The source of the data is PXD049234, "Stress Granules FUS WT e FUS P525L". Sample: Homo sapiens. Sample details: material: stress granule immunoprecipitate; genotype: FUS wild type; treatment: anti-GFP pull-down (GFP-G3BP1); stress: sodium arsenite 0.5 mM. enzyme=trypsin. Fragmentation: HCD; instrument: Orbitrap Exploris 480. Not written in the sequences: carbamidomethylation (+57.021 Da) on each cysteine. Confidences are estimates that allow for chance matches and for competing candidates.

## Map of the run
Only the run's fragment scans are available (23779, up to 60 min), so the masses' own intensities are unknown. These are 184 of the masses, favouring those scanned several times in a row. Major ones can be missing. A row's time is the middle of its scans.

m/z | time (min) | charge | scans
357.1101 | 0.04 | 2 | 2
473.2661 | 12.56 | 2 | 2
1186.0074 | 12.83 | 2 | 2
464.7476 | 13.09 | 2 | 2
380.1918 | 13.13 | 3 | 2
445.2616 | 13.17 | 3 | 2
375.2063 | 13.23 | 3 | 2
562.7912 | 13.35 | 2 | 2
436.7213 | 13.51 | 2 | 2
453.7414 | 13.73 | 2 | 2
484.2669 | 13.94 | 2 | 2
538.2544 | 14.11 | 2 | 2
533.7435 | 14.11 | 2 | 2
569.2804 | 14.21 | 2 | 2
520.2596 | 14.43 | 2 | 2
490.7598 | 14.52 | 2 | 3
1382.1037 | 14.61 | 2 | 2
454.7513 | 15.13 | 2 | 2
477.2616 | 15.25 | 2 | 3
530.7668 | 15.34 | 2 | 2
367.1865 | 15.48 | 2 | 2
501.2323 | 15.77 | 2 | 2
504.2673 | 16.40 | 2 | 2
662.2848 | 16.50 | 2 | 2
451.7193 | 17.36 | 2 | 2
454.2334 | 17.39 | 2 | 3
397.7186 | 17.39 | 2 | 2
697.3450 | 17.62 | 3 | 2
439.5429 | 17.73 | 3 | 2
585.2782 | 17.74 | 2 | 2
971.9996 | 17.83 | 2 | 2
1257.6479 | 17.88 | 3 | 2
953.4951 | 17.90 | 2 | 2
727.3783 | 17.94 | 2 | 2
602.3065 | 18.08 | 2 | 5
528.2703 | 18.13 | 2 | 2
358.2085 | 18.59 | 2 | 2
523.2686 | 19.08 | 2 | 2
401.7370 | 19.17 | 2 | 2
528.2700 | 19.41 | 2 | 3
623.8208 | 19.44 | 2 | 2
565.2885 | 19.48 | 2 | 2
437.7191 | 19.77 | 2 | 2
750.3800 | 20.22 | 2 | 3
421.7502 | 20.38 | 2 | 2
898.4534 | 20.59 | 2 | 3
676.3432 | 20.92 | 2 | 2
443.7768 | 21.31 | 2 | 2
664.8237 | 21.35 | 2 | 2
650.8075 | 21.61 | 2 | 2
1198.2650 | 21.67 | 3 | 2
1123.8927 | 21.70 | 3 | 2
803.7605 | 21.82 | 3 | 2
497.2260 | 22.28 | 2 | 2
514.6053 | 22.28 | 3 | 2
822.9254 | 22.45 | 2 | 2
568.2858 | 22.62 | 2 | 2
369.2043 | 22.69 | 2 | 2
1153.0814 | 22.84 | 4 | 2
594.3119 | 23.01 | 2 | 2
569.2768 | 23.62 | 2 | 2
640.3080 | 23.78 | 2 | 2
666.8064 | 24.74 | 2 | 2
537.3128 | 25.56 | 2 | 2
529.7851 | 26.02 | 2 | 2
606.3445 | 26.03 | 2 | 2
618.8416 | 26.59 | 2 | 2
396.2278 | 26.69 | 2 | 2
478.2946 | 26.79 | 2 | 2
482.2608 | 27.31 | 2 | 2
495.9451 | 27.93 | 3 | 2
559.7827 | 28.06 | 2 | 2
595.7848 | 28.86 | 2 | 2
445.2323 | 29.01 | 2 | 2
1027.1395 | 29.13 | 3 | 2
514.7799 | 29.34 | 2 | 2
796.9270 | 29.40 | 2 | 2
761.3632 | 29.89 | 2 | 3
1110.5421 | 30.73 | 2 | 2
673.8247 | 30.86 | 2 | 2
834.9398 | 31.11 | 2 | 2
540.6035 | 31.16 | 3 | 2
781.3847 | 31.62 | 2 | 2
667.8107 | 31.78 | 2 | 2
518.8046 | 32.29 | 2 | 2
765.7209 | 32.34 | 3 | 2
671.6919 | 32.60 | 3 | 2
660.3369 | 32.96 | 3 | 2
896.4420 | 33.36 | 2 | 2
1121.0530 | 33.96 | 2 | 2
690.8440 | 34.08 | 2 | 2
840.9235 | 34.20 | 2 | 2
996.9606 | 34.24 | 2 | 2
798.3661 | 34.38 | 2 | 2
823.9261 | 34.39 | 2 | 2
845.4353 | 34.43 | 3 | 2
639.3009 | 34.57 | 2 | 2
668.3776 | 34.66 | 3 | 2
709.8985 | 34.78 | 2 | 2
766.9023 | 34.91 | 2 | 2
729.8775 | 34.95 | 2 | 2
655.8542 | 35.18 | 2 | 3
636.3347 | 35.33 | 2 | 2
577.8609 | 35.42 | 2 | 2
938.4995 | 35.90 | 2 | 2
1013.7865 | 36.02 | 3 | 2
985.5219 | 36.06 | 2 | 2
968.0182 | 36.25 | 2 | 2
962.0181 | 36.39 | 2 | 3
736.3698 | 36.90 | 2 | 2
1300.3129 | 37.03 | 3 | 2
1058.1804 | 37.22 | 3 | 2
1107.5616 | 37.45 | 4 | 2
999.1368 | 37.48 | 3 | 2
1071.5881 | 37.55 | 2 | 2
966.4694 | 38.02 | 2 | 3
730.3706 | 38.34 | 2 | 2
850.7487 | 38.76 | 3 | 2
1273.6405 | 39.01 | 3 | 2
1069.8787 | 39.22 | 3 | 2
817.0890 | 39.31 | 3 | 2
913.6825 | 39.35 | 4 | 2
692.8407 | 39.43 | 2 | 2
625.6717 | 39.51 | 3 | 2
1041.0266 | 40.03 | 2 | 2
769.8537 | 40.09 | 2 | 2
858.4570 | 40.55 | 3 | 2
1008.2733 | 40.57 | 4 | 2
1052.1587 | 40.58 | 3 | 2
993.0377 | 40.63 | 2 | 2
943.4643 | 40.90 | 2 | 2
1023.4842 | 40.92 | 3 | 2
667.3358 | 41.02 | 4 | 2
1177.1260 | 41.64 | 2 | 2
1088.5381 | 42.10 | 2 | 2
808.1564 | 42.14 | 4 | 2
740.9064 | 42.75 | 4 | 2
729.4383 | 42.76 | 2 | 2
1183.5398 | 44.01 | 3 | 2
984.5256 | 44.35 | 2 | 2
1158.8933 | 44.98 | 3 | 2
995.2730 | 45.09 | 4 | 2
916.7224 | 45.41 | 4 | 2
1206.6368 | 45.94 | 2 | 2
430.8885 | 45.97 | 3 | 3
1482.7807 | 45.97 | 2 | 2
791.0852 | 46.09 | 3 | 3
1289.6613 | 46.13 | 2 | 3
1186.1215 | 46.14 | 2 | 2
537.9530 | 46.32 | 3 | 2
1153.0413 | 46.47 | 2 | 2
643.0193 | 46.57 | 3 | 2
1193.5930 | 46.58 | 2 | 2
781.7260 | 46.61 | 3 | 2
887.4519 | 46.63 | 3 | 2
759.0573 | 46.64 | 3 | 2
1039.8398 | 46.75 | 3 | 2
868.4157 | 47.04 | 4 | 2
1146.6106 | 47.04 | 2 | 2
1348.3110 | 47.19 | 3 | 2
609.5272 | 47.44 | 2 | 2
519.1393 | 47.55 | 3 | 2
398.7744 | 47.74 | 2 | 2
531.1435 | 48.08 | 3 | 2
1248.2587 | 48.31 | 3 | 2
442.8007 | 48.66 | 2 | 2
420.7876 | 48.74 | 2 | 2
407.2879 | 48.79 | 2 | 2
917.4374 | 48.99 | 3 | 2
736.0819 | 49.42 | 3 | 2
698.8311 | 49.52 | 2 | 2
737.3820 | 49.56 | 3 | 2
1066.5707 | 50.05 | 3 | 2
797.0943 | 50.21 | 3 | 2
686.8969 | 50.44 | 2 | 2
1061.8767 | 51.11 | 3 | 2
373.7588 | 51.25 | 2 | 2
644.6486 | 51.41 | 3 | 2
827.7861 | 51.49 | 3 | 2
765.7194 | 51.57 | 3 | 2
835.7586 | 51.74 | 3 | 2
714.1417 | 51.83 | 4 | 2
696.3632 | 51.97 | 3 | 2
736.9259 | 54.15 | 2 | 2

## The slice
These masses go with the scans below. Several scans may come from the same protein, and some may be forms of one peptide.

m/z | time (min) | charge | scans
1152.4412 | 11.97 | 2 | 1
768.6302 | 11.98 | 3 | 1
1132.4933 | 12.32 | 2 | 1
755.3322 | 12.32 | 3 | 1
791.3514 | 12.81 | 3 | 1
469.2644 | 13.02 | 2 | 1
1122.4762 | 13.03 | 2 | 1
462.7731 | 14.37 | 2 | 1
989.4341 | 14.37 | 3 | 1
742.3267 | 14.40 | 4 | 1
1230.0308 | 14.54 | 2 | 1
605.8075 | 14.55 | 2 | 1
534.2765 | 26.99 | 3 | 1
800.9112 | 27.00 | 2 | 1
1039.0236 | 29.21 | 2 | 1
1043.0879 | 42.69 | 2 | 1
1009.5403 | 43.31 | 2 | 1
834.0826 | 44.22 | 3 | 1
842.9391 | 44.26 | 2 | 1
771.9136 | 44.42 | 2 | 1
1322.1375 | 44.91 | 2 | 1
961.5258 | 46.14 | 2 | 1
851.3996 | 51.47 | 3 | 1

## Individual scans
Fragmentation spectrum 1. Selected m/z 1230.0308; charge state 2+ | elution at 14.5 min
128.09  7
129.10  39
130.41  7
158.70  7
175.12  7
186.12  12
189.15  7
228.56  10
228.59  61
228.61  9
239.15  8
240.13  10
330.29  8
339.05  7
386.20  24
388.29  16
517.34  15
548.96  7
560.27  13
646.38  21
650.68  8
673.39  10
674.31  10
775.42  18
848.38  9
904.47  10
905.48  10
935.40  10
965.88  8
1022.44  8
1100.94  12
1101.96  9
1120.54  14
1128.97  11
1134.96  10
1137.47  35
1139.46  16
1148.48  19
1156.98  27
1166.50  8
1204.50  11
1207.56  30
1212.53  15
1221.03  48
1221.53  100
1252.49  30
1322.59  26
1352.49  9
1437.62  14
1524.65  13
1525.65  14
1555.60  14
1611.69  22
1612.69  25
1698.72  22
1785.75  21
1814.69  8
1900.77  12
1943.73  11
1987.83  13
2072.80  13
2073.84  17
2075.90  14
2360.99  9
Proposed sequence: GKAESSNSSSSDDSSEEEEEKLK (near certain, 99%)
Source protein: Nucleolar and coiled-body phosphoprotein 1 (NOLC1, Q14978)
What each peak is: y3 388.29; y4 517.34; y5 646.38; y6 775.42; y7 904.47; y9 1120.54; y10 1207.56; y11 1322.59; y12 1437.62; y13 1524.65; y14 1611.69; y15 1698.72; y16 1785.75; y19 2073.84; y20^2 1101.96; b2 186.12; b4 386.20; b6 560.27; b7 674.31; b9 848.38; b10 935.40; b11 1022.44; b12 1137.47; b13 1252.49; b16 1555.60; b22^2 1156.98; y1-H2O 129.10; y21-NH3^2 1128.97; b3-H2O 239.15; b3-NH3 240.13; b22-NH3^2 1148.48; p-H2O^2 1221.03; p-NH3^2 1221.53; y7+i 905.48; y13+i 1525.65; y14+i 1612.69

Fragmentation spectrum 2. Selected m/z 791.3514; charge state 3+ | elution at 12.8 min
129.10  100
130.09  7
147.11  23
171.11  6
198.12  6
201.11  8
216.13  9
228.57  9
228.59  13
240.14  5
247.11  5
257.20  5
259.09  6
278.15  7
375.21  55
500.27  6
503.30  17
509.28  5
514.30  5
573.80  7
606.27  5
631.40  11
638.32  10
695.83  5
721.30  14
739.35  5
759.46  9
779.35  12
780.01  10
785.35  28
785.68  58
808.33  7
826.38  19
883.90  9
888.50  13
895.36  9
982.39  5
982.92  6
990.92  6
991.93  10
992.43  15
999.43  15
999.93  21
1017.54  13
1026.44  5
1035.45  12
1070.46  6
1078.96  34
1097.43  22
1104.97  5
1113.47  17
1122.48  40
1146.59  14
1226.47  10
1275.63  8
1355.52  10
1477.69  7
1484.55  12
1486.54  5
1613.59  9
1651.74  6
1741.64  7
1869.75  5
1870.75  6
Proposed sequence: KSSSSEDSSSDEEEEQKKPMK (near certain, 99%)
Source protein: Nucleolar and coiled-body phosphoprotein 1 (NOLC1, Q14978)
What each peak is: y1 147.11; y2 278.15; y3 375.21; y4 503.30; y5 631.40; y6 759.46; y7 888.50; y8 1017.54; y8^2 509.28; y9 1146.59; y9^2 573.80; y10 1275.63; y10^2 638.32; y11^2 695.83; y12 1477.69; y12^2 739.35; y14 1651.74; y14^2 826.38; y15^2 883.90; y17^2 991.93; y18^2 1035.45; y19^2 1078.96; y20^2 1122.48; b2 216.13; b6 606.27; b7 721.30; b8 808.33; b9 895.36; b10 982.39; b11 1097.43; b12 1226.47; b13 1355.52; b14 1484.55; b15 1613.59; b16 1741.64; b17 1869.75; b18^2 999.43; b20^2 1113.47; y1-H2O 129.10; y1-NH3 130.09; y8-H2O^2 500.27; y17-H2O^2 982.92; y18-H2O^2 1026.44; y19-NH3^2 1070.46; b2-H2O 198.12; b18-NH3^2 990.92; b20-NH3^2 1104.97; p-H2O^3 785.35; p-NH3^3 785.68; internal KK 257.20; internal EE 259.09; internal EQKK 514.30; y17^2+i 992.43; b18^2+i 999.93; b17+i 1870.75

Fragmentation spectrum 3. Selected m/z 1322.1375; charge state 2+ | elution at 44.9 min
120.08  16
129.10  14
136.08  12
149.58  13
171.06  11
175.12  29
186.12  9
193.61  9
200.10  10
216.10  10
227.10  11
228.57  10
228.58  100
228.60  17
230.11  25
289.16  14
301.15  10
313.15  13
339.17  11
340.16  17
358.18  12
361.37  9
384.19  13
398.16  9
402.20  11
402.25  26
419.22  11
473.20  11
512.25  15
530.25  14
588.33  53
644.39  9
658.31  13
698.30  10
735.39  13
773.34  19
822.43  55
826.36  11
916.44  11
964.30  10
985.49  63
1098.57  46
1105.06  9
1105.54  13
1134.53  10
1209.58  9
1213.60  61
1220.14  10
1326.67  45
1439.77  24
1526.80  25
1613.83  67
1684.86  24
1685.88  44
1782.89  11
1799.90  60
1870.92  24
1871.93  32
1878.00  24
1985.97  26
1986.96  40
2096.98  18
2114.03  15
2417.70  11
Proposed sequence: ATGATQQDAN(+0.98)ASSLLDIYSFWLNR (near certain, 99%)
Source protein: a variant or close relative of Nucleolar and coiled-body phosphoprotein 1 (NOLC1, Q14978)
What each peak is: y1 175.12; y2 289.16; y3 402.25; y4 588.33; y5 735.39; y6 822.43; y7 985.49; y8 1098.57; y9 1213.60; y10 1326.67; y11 1439.77; y12 1526.80; y13 1613.83; y14 1684.86; y15 1799.90; y16 1870.92; y17 1985.97; y18 2114.03; b3 230.11; b4 301.15; b5 402.20; b6 530.25; b7 658.31; b8 773.34; y18-NH3 2096.98; b5-H2O 384.19; b6-H2O 512.25; b9-H2O 826.36; internal TQQ-H2O 340.16; internal TQQ 358.18; internal TQQD 473.20; imm F 120.08; imm Y 136.08; y16+i 1871.93; y17+i 1986.96

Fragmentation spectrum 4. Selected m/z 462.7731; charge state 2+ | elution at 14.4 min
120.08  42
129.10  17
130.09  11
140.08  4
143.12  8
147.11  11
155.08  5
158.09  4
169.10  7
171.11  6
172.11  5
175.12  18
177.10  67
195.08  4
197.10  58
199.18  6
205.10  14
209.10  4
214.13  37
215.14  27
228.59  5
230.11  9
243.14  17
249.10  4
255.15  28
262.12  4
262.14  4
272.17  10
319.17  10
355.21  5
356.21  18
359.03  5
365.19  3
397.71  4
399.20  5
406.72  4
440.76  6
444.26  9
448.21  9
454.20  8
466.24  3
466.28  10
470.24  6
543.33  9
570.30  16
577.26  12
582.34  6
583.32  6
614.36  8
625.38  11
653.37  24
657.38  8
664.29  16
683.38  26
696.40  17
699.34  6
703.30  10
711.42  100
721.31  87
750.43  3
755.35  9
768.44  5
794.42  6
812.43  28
Proposed sequence: GRPAVTAPR (near certain, 99%)
Source protein: DNA-binding protein REPIN1 (REPIN1, Q9BWE0)
What each peak is: y1 175.12; y2 272.17; y4 444.26; y5 543.33; y6 614.36; y7 711.42; y7^2 356.21; b2 214.13; b6 582.34; b7 653.37; b8 750.43; y1-NH3 158.09; y2-NH3 255.15; b2-NH3 197.10; b4-NH3 365.19; a7 625.38

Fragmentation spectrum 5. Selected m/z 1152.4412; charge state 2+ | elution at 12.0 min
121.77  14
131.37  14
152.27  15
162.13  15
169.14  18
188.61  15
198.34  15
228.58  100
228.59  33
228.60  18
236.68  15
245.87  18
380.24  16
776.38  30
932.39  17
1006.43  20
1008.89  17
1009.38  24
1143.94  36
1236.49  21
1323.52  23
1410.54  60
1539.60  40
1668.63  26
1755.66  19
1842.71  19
Proposed sequence: ASESSSSEESSDDDDEEDQKK (near certain, 99%)
Source protein: Nucleolar and coiled-body phosphoprotein 1 (NOLC1, Q14978)
What each peak is: y6 776.38; y8 1006.43; y10 1236.49; y11 1323.52; y12 1410.54; y13 1539.60; y14 1668.63; y15 1755.66; y16 1842.71; y18^2 1008.89; p-NH3^2 1143.94; y18^2+i 1009.38

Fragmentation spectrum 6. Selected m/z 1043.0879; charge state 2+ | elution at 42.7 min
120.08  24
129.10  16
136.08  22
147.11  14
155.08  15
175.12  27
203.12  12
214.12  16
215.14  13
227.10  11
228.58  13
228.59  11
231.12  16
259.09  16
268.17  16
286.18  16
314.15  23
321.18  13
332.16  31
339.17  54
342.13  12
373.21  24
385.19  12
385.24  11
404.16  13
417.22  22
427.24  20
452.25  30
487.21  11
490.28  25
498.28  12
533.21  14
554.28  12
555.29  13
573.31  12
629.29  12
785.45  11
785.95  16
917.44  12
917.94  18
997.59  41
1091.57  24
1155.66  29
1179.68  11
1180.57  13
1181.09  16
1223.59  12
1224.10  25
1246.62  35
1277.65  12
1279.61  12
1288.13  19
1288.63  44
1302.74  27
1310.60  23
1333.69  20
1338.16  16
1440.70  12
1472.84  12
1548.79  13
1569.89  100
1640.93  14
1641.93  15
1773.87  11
Proposed sequence: VMTIAPGLFGTPLLTSLPEK (near certain, 99%)
Source protein: 3-hydroxyacyl-CoA dehydrogenase type-2 (HSD17B10, Q99714)
What each peak is: y1 147.11; y3 373.21; y9 997.59; y11 1155.66; y12 1302.74; y14 1472.84; y15 1569.89; y15^2 785.45; y16 1640.93; b2 231.12; b3 332.16; y1-H2O 129.10; b3-H2O 314.15; b4-H2O 427.24; b5-H2O 498.28; a2 203.12; internal PGL 268.17; internal TIA 286.18; internal MTIA 417.22; internal PGLFGT 573.31; imm F 120.08; y15^2+i 785.95; y16+i 1641.93

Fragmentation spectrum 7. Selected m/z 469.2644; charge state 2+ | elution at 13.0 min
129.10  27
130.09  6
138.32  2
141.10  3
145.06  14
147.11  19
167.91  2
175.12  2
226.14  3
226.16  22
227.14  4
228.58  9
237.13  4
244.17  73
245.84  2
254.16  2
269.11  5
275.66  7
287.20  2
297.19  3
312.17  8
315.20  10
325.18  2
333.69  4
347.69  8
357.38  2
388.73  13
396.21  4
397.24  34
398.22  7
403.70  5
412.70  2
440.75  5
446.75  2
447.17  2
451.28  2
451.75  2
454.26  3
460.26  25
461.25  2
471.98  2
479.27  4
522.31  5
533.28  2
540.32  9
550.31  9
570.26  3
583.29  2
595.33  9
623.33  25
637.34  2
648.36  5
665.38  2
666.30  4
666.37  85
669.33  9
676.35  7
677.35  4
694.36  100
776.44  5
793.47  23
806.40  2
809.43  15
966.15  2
Proposed sequence: GSPRPQAPK (near certain, 99%)
Source protein: Nucleolar and coiled-body phosphoprotein 1 (NOLC1, Q14978)
What each peak is: y1 147.11; y2 244.17; y3 315.20; y5 540.32; y7 793.47; y7^2 397.24; y8^2 440.75; b2 145.06; b4 398.22; b6 623.33; b6^2 312.17; b7 694.36; b7^2 347.69; b8^2 396.21; y1-H2O 129.10; y1-NH3 130.09; y2-H2O 226.16; y2-NH3 227.14; y3-H2O 297.19; y7-NH3 776.44; y7-NH3^2 388.73; b7-H2O 676.35; a6 595.33; a7 666.37; p-H2O^2 460.26; internal PR 254.16; internal PRPQ 479.27; internal PRPQA 550.31

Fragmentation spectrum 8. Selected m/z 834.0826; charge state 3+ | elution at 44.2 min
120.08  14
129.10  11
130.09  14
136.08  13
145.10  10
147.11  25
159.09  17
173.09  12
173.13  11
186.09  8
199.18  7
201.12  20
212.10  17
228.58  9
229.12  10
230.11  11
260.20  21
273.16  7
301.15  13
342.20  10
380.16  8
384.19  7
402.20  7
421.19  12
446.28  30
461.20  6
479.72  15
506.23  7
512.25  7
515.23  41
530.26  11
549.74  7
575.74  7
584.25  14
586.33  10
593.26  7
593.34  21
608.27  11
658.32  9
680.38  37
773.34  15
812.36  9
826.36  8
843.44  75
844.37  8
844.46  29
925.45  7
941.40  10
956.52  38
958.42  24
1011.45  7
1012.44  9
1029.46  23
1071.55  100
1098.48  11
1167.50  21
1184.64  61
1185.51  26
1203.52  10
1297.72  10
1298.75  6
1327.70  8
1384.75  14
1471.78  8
Proposed sequence: ATGATQQDANASSLLDIYSFWLK (near certain, 99%)
Source protein: Nucleolar and coiled-body phosphoprotein 1 (NOLC1, Q14978)
What each peak is: y1 147.11; y2 260.20; y3 446.28; y4 593.34; y5 680.38; y6 843.44; y7 956.52; y8 1071.55; y9 1184.64; y10 1297.72; y11 1384.75; y12 1471.78; b2 173.09; b3 230.11; b4 301.15; b5 402.20; b6 530.26; b7 658.32; b8 773.34; b10 958.42; b11 1029.46; b13 1203.52; y1-H2O 129.10; y1-NH3 130.09; b3-H2O 212.10; b5-H2O 384.19; b6-H2O 512.25; b9-H2O 826.36; b10-NH3 941.40; b11-H2O 1011.45; b11-NH3 1012.44; b12-H2O 1098.48; b13-H2O 1185.51; a2 145.10; a4 273.16; internal SL-CO 173.13; internal AN 186.09; internal SL 201.12; internal LD 229.12; internal LLD 342.20; internal SFW 421.19; internal YSFW 584.25; imm F 120.08; imm Y 136.08; imm W 159.09

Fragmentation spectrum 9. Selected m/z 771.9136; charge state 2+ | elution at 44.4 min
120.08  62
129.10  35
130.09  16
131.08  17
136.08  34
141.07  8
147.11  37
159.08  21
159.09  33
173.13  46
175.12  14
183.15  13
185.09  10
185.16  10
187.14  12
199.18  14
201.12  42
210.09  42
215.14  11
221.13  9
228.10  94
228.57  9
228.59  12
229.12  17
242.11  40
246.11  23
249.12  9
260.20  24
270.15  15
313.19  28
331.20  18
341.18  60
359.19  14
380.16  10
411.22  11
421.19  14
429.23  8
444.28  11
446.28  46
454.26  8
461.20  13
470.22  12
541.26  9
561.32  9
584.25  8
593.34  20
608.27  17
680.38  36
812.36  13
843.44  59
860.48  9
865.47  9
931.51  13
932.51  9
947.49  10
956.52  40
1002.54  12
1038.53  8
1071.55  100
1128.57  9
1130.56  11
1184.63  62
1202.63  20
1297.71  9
Relative to scan 8, the neutral mass is about 957.41 Da lighter. Recurring here: scan 8's y3, y4, y5, y6, y7, y8, y9 and y10. Moved by the same mass: that scan's b13 to 246.11 (b3 here).
Proposed sequence: ASSLLDIYSFWLK (near certain, 99%)
Source protein: Nucleolar and coiled-body phosphoprotein 1 (NOLC1, Q14978)
What each peak is: y1 147.11; y2 260.20; y3 446.28; y4 593.34; y5 680.38; y6 843.44; y7 956.52; y8 1071.55; y9 1184.63; y10 1297.71; b2 159.08; b3 246.11; b4 359.19; y1-H2O 129.10; y1-NH3 130.09; b2-H2O 141.07; b3-H2O 228.10; b4-H2O 341.18; b5-H2O 454.26; a2 131.08; a4 331.20; internal SL-CO 173.13; internal SL 201.12; internal LD 229.12; internal SFW 421.19; internal SLLD 429.23; internal YSFW 584.25; imm F 120.08; imm Y 136.08; imm W 159.09

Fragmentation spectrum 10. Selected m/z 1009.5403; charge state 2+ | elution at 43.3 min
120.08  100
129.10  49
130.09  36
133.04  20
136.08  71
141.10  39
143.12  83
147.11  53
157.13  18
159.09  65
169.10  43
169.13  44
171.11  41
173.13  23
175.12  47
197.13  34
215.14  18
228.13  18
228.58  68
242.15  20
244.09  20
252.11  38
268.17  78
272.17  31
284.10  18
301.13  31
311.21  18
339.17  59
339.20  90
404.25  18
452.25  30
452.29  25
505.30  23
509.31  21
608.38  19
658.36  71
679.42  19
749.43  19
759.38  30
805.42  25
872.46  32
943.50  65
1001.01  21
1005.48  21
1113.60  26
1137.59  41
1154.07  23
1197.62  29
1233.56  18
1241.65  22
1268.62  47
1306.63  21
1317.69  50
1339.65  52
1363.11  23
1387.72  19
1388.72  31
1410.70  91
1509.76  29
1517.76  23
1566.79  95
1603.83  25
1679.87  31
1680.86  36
Proposed sequence: APVAIGVAAMSTAEMLTSGLK (near certain, 99%)
Source protein: Eukaryotic translation initiation factor 2D (EIF2D, P41214)
What each peak is: y1 147.11; y4 404.25; y5 505.30; y7 749.43; y11 1137.59; y12 1268.62; y13 1339.65; y14 1410.70; y15 1509.76; y16 1566.79; y17 1679.87; b2 169.10; b3 268.17; b4 339.20; b5 452.29; b6 509.31; b7 608.38; b8 679.42; y1-H2O 129.10; y1-NH3 130.09; a2 141.10; a4 311.21; internal GVA 228.13; internal AIG 242.15; y17+i 1680.86

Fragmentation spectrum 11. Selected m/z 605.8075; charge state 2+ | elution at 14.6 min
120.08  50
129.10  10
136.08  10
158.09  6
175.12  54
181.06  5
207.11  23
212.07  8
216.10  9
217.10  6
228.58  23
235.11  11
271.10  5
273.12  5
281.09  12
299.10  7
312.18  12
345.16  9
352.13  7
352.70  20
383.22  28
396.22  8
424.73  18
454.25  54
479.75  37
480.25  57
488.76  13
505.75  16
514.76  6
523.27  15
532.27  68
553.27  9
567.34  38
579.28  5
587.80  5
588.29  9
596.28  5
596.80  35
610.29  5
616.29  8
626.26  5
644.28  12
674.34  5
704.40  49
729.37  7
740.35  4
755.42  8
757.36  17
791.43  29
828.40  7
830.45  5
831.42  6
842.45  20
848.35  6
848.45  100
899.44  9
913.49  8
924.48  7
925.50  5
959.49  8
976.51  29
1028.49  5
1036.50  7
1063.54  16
Proposed sequence: FSQGSHLAAHR (near certain, 99%)
Source protein: DNA-binding protein REPIN1 (REPIN1, Q9BWE0)
What each peak is: y1 175.12; y2 312.18; y3 383.22; y4 454.25; y5 567.34; y6 704.40; y6^2 352.70; y7 791.43; y7^2 396.22; y8 848.45; y8^2 424.73; y9 976.51; y9^2 488.76; y10 1063.54; y10^2 532.27; b2 235.11; b6 644.28; b7 757.36; b8 828.40; b9 899.44; b10 1036.50; y1-NH3 158.09; y8-H2O 830.45; y8-NH3 831.42; y9-NH3 959.49; y9-H2O^2 479.75; y9-NH3^2 480.25; y10-H2O^2 523.27; b2-H2O 217.10; b3-H2O 345.16; b6-H2O 626.26; a2 207.11; a6 616.29; a7 729.37; p-H2O^2 596.80; internal SQ 216.10; internal SQG 273.12; imm F 120.08

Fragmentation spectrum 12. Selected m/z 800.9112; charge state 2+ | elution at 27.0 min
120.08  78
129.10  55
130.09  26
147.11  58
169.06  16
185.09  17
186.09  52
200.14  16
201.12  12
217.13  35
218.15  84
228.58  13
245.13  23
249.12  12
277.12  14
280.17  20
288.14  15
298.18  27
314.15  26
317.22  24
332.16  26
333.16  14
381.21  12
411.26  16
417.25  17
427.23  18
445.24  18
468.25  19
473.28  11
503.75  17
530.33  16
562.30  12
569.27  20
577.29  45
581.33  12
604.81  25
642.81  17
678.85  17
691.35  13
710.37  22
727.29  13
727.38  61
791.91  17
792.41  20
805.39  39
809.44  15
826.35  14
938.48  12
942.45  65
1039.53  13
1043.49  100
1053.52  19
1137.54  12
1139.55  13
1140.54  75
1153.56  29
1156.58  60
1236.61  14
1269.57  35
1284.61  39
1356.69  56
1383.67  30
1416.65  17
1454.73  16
Proposed sequence: FPSLLTHNENMVAK (near certain, 99%)
Source protein: Large ribosomal subunit protein uL1 (RPL10A, P62906)
What each peak is: y1 147.11; y2 218.15; y3 317.22; y5 562.30; y6 691.35; y7 805.39; y8 942.45; y9 1043.49; y10 1156.58; y12 1356.69; y12^2 678.85; y13^2 727.38; b2 245.13; b3 332.16; b4 445.24; b9 1039.53; b10 1153.56; b10^2 577.29; b11 1284.61; b11^2 642.81; b12 1383.67; y1-H2O 129.10; y1-NH3 130.09; y2-H2O 200.14; y2-NH3 201.12; y10-NH3 1139.55; b3-H2O 314.15; b4-H2O 427.23; a2 217.13; a4 417.25; p-H2O^2 791.91; internal PS 185.09; internal PSL-H2O 280.17; internal PSL 298.18; internal PSLL 411.26; imm F 120.08; p-H2O^2+i 792.41

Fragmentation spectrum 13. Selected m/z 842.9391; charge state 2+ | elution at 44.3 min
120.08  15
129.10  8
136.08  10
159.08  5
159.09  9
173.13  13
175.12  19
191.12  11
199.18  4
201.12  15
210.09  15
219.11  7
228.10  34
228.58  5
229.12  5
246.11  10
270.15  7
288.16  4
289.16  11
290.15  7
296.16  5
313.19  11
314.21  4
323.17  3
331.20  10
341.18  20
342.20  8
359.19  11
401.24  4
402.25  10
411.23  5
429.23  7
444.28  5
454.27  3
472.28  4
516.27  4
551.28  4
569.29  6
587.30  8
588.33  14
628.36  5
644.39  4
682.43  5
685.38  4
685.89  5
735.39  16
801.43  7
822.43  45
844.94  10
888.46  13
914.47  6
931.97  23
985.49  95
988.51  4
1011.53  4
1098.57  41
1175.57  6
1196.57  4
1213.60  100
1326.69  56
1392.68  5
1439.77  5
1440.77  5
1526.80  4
Against scan 3, this peptide measures about 958.40 Da lighter. Shared peaks include that scan's y5, y6, y7, y8, y9, y10, y11 and y12.
Proposed sequence: ASSLLDIYSFWLNR (near certain, 99%)
Source protein: a variant or close relative of Nucleolar and coiled-body phosphoprotein 1 (NOLC1, Q14978)
What each peak is: y1 175.12; y2 289.16; y3 402.25; y4 588.33; y5 735.39; y6 822.43; y7 985.49; y8 1098.57; y9 1213.60; y10 1326.69; y11 1439.77; y12 1526.80; b2 159.08; b3 246.11; b4 359.19; b5 472.28; b6 587.30; y9-NH3 1196.57; b3-H2O 228.10; b4-H2O 341.18; b5-H2O 454.27; b6-H2O 569.29; a4 331.20; a5 444.28; internal SL-CO 173.13; internal SL 201.12; internal LD 229.12; internal SSL-H2O 270.15; internal SSL 288.16; internal SLL 314.21; internal LLD 342.20; internal SSLL 401.24; internal SLLD 429.23; imm F 120.08; imm Y 136.08; imm W 159.09; y11+i 1440.77

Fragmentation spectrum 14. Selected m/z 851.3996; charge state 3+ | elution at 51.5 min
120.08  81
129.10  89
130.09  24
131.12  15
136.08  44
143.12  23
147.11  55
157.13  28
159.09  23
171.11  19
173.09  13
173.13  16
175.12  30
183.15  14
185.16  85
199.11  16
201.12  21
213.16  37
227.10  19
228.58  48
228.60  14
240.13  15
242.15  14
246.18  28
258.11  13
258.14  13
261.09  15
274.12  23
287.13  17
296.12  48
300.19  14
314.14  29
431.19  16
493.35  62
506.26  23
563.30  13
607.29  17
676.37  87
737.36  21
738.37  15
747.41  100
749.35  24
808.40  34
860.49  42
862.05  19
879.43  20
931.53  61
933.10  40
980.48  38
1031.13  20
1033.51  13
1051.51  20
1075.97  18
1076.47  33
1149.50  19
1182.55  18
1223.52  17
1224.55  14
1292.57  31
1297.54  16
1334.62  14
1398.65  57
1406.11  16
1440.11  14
Proposed sequence: not identified
Several fragments fit a peptide of similar m/z: LVSAQFPIDHFTHIFIDEAGHCMEPESLVAIAGLMEVK (5+, m/z 851.23): y1 147.11; b2 213.16; y2 246.18; b3 300.19; y6 676.37; y7 747.41; y8 860.49; y9 931.53

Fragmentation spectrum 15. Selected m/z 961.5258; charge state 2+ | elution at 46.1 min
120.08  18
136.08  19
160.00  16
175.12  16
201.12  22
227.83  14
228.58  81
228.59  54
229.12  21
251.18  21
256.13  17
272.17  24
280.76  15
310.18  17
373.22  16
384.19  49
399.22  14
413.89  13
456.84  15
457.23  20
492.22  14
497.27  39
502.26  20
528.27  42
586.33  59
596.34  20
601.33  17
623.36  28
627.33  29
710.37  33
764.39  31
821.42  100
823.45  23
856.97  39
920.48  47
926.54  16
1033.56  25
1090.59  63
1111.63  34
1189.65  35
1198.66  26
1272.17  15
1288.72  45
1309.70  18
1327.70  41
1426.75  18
Proposed sequence: no confident match

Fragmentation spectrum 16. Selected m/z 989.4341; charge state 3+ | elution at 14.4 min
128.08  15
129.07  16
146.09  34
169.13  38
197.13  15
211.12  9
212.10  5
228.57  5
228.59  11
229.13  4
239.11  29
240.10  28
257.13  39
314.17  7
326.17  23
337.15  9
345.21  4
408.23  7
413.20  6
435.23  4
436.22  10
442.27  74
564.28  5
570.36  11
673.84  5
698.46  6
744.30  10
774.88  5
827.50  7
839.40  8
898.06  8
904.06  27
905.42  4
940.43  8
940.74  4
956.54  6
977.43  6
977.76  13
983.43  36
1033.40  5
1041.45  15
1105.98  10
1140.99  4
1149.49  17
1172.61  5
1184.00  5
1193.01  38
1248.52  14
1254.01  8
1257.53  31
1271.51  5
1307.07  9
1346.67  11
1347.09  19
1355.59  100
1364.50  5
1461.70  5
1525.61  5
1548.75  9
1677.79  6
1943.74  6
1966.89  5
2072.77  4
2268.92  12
Proposed sequence: QQPVESSEDSSDESDSSSEEEKKPPTK (near certain, 99%)
Source protein: Nucleolar and coiled-body phosphoprotein 1 (NOLC1, Q14978)
What each peak is: y3 345.21; y4 442.27; y5 570.36; y6 698.46; y7 827.50; y8 956.54; y10 1172.61; y12 1346.67; y12^2 673.84; y13 1461.70; y14 1548.75; y14^2 774.88; y15 1677.79; y15^2 839.40; y17^2 940.43; y18 1966.89; y19^2 1041.45; y20^2 1105.98; y21^2 1149.49; y22^2 1193.01; y23^2 1257.53; y24^2 1307.07; y25^2 1355.59; y25^3 904.06; b2 257.13; y21-NH3^2 1140.99; y22-H2O^2 1184.00; y23-H2O^2 1248.52; y25-NH3^2 1347.09; b2-H2O 239.11; b2-NH3 240.10; b3-NH3 337.15; b4-H2O 435.23; b4-NH3 436.22; b5-H2O 564.28; b12-H2O 1271.51; b23-H2O^2 1254.01; a2 229.13; p-H2O^3 983.43; internal PV-CO 169.13; internal PV 197.13; internal PVE 326.17; internal PVES 413.20

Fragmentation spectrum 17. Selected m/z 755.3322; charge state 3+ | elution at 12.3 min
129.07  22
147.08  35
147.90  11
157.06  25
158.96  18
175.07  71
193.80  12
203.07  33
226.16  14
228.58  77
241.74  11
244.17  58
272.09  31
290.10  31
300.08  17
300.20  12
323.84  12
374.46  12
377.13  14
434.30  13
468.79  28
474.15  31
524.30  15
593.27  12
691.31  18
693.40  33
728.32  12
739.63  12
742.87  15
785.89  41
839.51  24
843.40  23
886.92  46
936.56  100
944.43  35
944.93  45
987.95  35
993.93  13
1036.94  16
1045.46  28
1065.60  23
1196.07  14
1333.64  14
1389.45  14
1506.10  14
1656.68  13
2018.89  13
Proposed sequence: SSDSDSDSSSEDEPPKNQKPK (near certain, 99%)
Source protein: Nucleolar and coiled-body phosphoprotein 1 (NOLC1, Q14978)
What each peak is: y2 244.17; y7 839.51; y8 936.56; y8^2 468.79; y9 1065.60; y14^2 785.89; y15^2 843.40; y16^2 886.92; y17^2 944.43; y18^2 987.95; y19^2 1045.46; b2 175.07; b3 290.10; b4 377.13; y2-H2O 226.16; y9-H2O^2 524.30; y19-NH3^2 1036.94; b2-H2O 157.06; b3-H2O 272.09; b5-H2O 474.15; a2 147.08; internal SD 203.07; internal PPKNQK 693.40; y17^2+i 944.93

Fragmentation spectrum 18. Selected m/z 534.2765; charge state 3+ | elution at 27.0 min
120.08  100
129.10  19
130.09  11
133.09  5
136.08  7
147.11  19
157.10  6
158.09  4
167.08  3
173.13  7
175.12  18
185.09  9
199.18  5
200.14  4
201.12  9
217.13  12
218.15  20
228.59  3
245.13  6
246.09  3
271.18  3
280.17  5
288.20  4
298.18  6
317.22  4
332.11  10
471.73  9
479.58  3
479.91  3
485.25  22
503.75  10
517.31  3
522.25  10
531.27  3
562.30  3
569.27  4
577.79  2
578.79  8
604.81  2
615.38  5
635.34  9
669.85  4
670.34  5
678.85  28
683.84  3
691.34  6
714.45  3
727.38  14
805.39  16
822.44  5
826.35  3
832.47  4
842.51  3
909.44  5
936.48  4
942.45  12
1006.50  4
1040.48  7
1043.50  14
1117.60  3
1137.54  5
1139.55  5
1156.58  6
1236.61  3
The same neutral mass as scan 12, in a different charge state and at about the same time. Shared peaks include scan 12's y5, y6, y7, y8, y9, y10, y12^2 and y13^2.
Proposed sequence: FPSLLTHNENMVAK (near certain, 99%)
Source protein: Large ribosomal subunit protein uL1 (RPL10A, P62906)
What each peak is: y1 147.11; y2 218.15; y3 317.22; y5 562.30; y6 691.34; y7 805.39; y8 942.45; y8^2 471.73; y9 1043.50; y9^2 522.25; y10 1156.58; y10^2 578.79; y11^2 635.34; y12^2 678.85; y13^2 727.38; y13^3 485.25; b2 245.13; y1-H2O 129.10; y1-NH3 130.09; y2-H2O 200.14; y2-NH3 201.12; y10-NH3 1139.55; y12-H2O^2 669.85; y12-NH3^2 670.34; a2 217.13; internal PS-CO 157.10; internal PS-H2O 167.08; internal PS 185.09; internal NM 246.09; internal PSL-H2O 280.17; internal PSL 298.18; imm F 120.08

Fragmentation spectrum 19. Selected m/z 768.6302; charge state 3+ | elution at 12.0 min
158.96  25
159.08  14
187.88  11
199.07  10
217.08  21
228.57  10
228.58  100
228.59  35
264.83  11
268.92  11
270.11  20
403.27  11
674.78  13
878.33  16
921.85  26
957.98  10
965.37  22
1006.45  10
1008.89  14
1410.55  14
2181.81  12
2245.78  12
Same neutral mass as scan 5, at another charge and at about the same time. Shared peaks include that scan's y8, y12 and y18^2.
Proposed sequence: ASESSSSEESSDDDDEEDQKK (very likely, 90%)
Source protein: Nucleolar and coiled-body phosphoprotein 1 (NOLC1, Q14978)
What each peak is: y3 403.27; y8 1006.45; y12 1410.55; y15^2 878.33; y16^2 921.85; y17^2 965.37; y18^2 1008.89; b2 159.08; b3-H2O 270.11

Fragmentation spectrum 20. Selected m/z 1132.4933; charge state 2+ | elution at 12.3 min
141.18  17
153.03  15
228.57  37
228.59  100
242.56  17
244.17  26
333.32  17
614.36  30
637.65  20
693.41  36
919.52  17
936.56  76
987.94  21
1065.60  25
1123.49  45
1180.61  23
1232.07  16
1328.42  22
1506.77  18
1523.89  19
The same neutral mass as scan 17, in a different charge state and at about the same time. The peaks in common include scan 17's y2, y8, y9 and y18^2.
Proposed sequence: SSDSDSDSSSEDEPPKNQKPK (very likely, 90%)
Source protein: Nucleolar and coiled-body phosphoprotein 1 (NOLC1, Q14978)
What each peak is: y2 244.17; y5 614.36; y8 936.56; y9 1065.60; y10 1180.61; y18^2 987.94; b13 1328.42; y8-NH3 919.52; p-H2O^2 1123.49; internal PPKNQK 693.41

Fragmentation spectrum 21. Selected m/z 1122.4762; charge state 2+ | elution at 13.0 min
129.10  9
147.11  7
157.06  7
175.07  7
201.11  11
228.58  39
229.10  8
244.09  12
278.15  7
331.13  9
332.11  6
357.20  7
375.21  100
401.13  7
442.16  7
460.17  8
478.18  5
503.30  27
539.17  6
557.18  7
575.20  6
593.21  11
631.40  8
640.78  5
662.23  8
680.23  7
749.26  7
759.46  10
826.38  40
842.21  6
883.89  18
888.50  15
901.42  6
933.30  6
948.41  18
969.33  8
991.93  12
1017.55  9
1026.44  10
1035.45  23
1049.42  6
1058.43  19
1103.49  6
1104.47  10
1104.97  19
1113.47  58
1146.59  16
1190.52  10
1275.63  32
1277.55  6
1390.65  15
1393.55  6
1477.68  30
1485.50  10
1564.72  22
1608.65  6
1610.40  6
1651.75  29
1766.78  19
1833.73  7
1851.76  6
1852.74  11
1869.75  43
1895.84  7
Relative to scan 2, this peptide measures about 128.09 Da lighter. Shared peaks include scan 2's y9, y10, y12, y14, y14^2, y15^2, y17^2 and y18^2. Shifted by that mass: scan 2's b6 to 478.18 (b5 here), b7 to 593.21 (b6 here), b8 to 680.23 (b7 here), b11 to 969.33 (b10 here), b15 to 1485.50 (b14 here).
Proposed sequence: SSSSEDSSSDEEEEQKKPMK (near certain, 99%)
Source protein: Nucleolar and coiled-body phosphoprotein 1 (NOLC1, Q14978)
What each peak is: y1 147.11; y2 278.15; y3 375.21; y4 503.30; y5 631.40; y6 759.46; y7 888.50; y8 1017.55; y9 1146.59; y10 1275.63; y11 1390.65; y12 1477.68; y13 1564.72; y14 1651.75; y14^2 826.38; y15 1766.78; y15^2 883.89; y16 1895.84; y16^2 948.41; y17^2 991.93; y18^2 1035.45; b2 175.07; b5 478.18; b6 593.21; b7 680.23; b10 969.33; b14 1485.50; b17 1869.75; b19^2 1049.42; y1-H2O 129.10; y3-H2O 357.20; y18-H2O^2 1026.44; b2-H2O 157.06; b3-H2O 244.09; b4-H2O 331.13; b5-H2O 460.17; b6-H2O 575.20; b7-H2O 662.23; b8-H2O 749.26; b17-NH3 1852.74; p-H2O^2 1113.47; internal PM-CO 201.11; internal PM 229.10; internal SED 332.11

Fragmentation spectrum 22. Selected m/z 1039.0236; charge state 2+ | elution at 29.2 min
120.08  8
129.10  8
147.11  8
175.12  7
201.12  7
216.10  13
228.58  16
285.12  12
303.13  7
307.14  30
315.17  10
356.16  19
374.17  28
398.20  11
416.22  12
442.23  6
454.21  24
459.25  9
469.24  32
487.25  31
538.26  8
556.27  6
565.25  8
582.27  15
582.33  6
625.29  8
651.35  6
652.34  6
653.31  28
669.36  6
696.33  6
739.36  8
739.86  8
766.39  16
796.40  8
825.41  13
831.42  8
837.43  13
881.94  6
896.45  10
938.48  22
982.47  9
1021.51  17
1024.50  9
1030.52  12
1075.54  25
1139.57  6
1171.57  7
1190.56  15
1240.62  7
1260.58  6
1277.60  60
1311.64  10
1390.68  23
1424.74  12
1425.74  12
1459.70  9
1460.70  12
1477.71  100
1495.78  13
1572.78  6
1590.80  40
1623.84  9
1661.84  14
Proposed sequence: ISNTAISISDHTALAQFCK (near certain, 99%)
Source protein: Trifunctional purine biosynthetic protein adenosine-3 (GART, P22102)
What each peak is: y1 147.11; y2 307.14; y3 454.21; y4 582.27; y5 653.31; y6 766.39; y7 837.43; y8 938.48; y9 1075.54; y10 1190.56; y11 1277.60; y12 1390.68; y13 1477.71; y13^2 739.36; y14 1590.80; y15 1661.84; y15^2 831.42; y16^2 881.94; y18^2 982.47; b2 201.12; b3 315.17; b4 416.22; b5 487.25; b11 1139.57; b12 1240.62; b14 1424.74; b15 1495.78; b16 1623.84; y1-H2O 129.10; y4-NH3 565.25; y13-H2O 1459.70; y14-H2O 1572.78; b4-H2O 398.20; b5-H2O 469.24; b6-H2O 582.33; b7-H2O 669.36; a5 459.25; internal NT 216.10; internal SNT-H2O 285.12; internal SNT 303.13; internal SNTA 374.17; imm F 120.08; y13^2+i 739.86; b14+i 1425.74; y13-H2O+i 1460.70

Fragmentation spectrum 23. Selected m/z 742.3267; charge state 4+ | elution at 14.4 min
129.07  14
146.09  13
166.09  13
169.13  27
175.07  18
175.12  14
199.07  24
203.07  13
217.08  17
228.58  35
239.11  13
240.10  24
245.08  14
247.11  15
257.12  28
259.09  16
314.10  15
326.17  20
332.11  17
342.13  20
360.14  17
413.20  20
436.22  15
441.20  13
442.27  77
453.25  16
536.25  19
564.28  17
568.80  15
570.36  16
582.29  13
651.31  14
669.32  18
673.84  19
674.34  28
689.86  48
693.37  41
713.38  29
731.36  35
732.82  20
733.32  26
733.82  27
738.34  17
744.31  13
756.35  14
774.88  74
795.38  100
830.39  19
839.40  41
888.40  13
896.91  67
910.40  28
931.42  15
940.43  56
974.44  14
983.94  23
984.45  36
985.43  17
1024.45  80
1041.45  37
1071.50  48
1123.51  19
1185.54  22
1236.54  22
The same neutral mass as scan 16, at another charge and at about the same time. Recurring here: scan 16's b2, y4, y5, y12^2, y14^2, y15^2, y17^2 and y19^2.
Proposed sequence: QQPVESSEDSSDESDSSSEEEKKPPTK (near certain, 99%)
Source protein: Nucleolar and coiled-body phosphoprotein 1 (NOLC1, Q14978)
What each peak is: y4 442.27; y5 570.36; y12^2 673.84; y13^2 731.36; y14^2 774.88; y15^2 839.40; y16^2 896.91; y17^2 940.43; y18^2 983.94; y19^2 1041.45; b2 257.12; b4 453.25; b5 582.29; b6 669.32; b7 756.35; y15-H2O^2 830.39; y16-NH3^2 888.40; y17-H2O^2 931.42; b2-H2O 239.11; b2-NH3 240.10; b4-NH3 436.22; b5-H2O 564.28; b6-H2O 651.31; b7-H2O 738.34; internal SS 175.07; internal ES-H2O 199.07; internal DS 203.07; internal ES 217.08; internal ED 245.08; internal SED-H2O 314.10; internal PVE 326.17; internal SED 332.11; internal PVES 413.20; y12^2+i 674.34; y18^2+i 984.45
Further peaks fit a co-eluting peptide: EETVNDPEEAGHR (2+, m/z 741.83): y1 175.12; b2 259.09; b3 360.14; y7 795.38; y8 910.40; y9 1024.45; y10 1123.51

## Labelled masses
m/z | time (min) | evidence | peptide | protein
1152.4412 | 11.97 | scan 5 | ASESSSSEESSDDDDEEDQKK | NOLC1
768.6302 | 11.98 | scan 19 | ASESSSSEESSDDDDEEDQKK | NOLC1
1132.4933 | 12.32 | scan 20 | SSDSDSDSSSEDEPPKNQKPK | NOLC1
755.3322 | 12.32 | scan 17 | SSDSDSDSSSEDEPPKNQKPK | NOLC1
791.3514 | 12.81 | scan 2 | KSSSSEDSSSDEEEEQKKPMK | NOLC1
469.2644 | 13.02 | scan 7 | GSPRPQAPK | NOLC1
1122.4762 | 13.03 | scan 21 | SSSSEDSSSDEEEEQKKPMK | NOLC1
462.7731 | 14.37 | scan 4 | GRPAVTAPR | REPIN1
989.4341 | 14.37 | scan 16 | QQPVESSEDSSDESDSSSEEEKKPPTK | NOLC1
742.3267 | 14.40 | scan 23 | QQPVESSEDSSDESDSSSEEEKKPPTK | NOLC1
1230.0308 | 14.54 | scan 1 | GKAESSNSSSSDDSSEEEEEKLK | NOLC1
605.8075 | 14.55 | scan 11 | FSQGSHLAAHR | REPIN1
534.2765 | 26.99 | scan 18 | FPSLLTHNENMVAK | RPL10A
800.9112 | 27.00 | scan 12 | FPSLLTHNENMVAK | RPL10A
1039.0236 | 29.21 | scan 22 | ISNTAISISDHTALAQFCK | GART
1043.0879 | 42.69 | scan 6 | VMTIAPGLFGTPLLTSLPEK | HSD17B10
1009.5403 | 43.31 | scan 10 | APVAIGVAAMSTAEMLTSGLK | EIF2D
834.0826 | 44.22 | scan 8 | ATGATQQDANASSLLDIYSFWLK | NOLC1
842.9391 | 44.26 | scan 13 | ASSLLDIYSFWLNR | a variant or close relative of NOLC1
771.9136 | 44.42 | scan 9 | ASSLLDIYSFWLK | NOLC1
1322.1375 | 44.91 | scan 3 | ATGATQQDAN(+0.98)ASSLLDIYSFWLNR | a variant or close relative of NOLC1
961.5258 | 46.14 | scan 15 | unassigned | -
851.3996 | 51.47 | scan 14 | unassigned | -

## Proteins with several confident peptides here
- Scans 1, 2, 3, 5, 7, 8, 9, 13, 16, 17, 19, 20, 21 and 23: 11 peptides of Nucleolar and coiled-body phosphoprotein 1 (NOLC1, Q14978) or of its close relatives.
- Scans 4 and 11: 2 peptides of DNA-binding protein REPIN1 (REPIN1, Q9BWE0). These scans cover residues 218-226 and 440-450 of its 567 residues.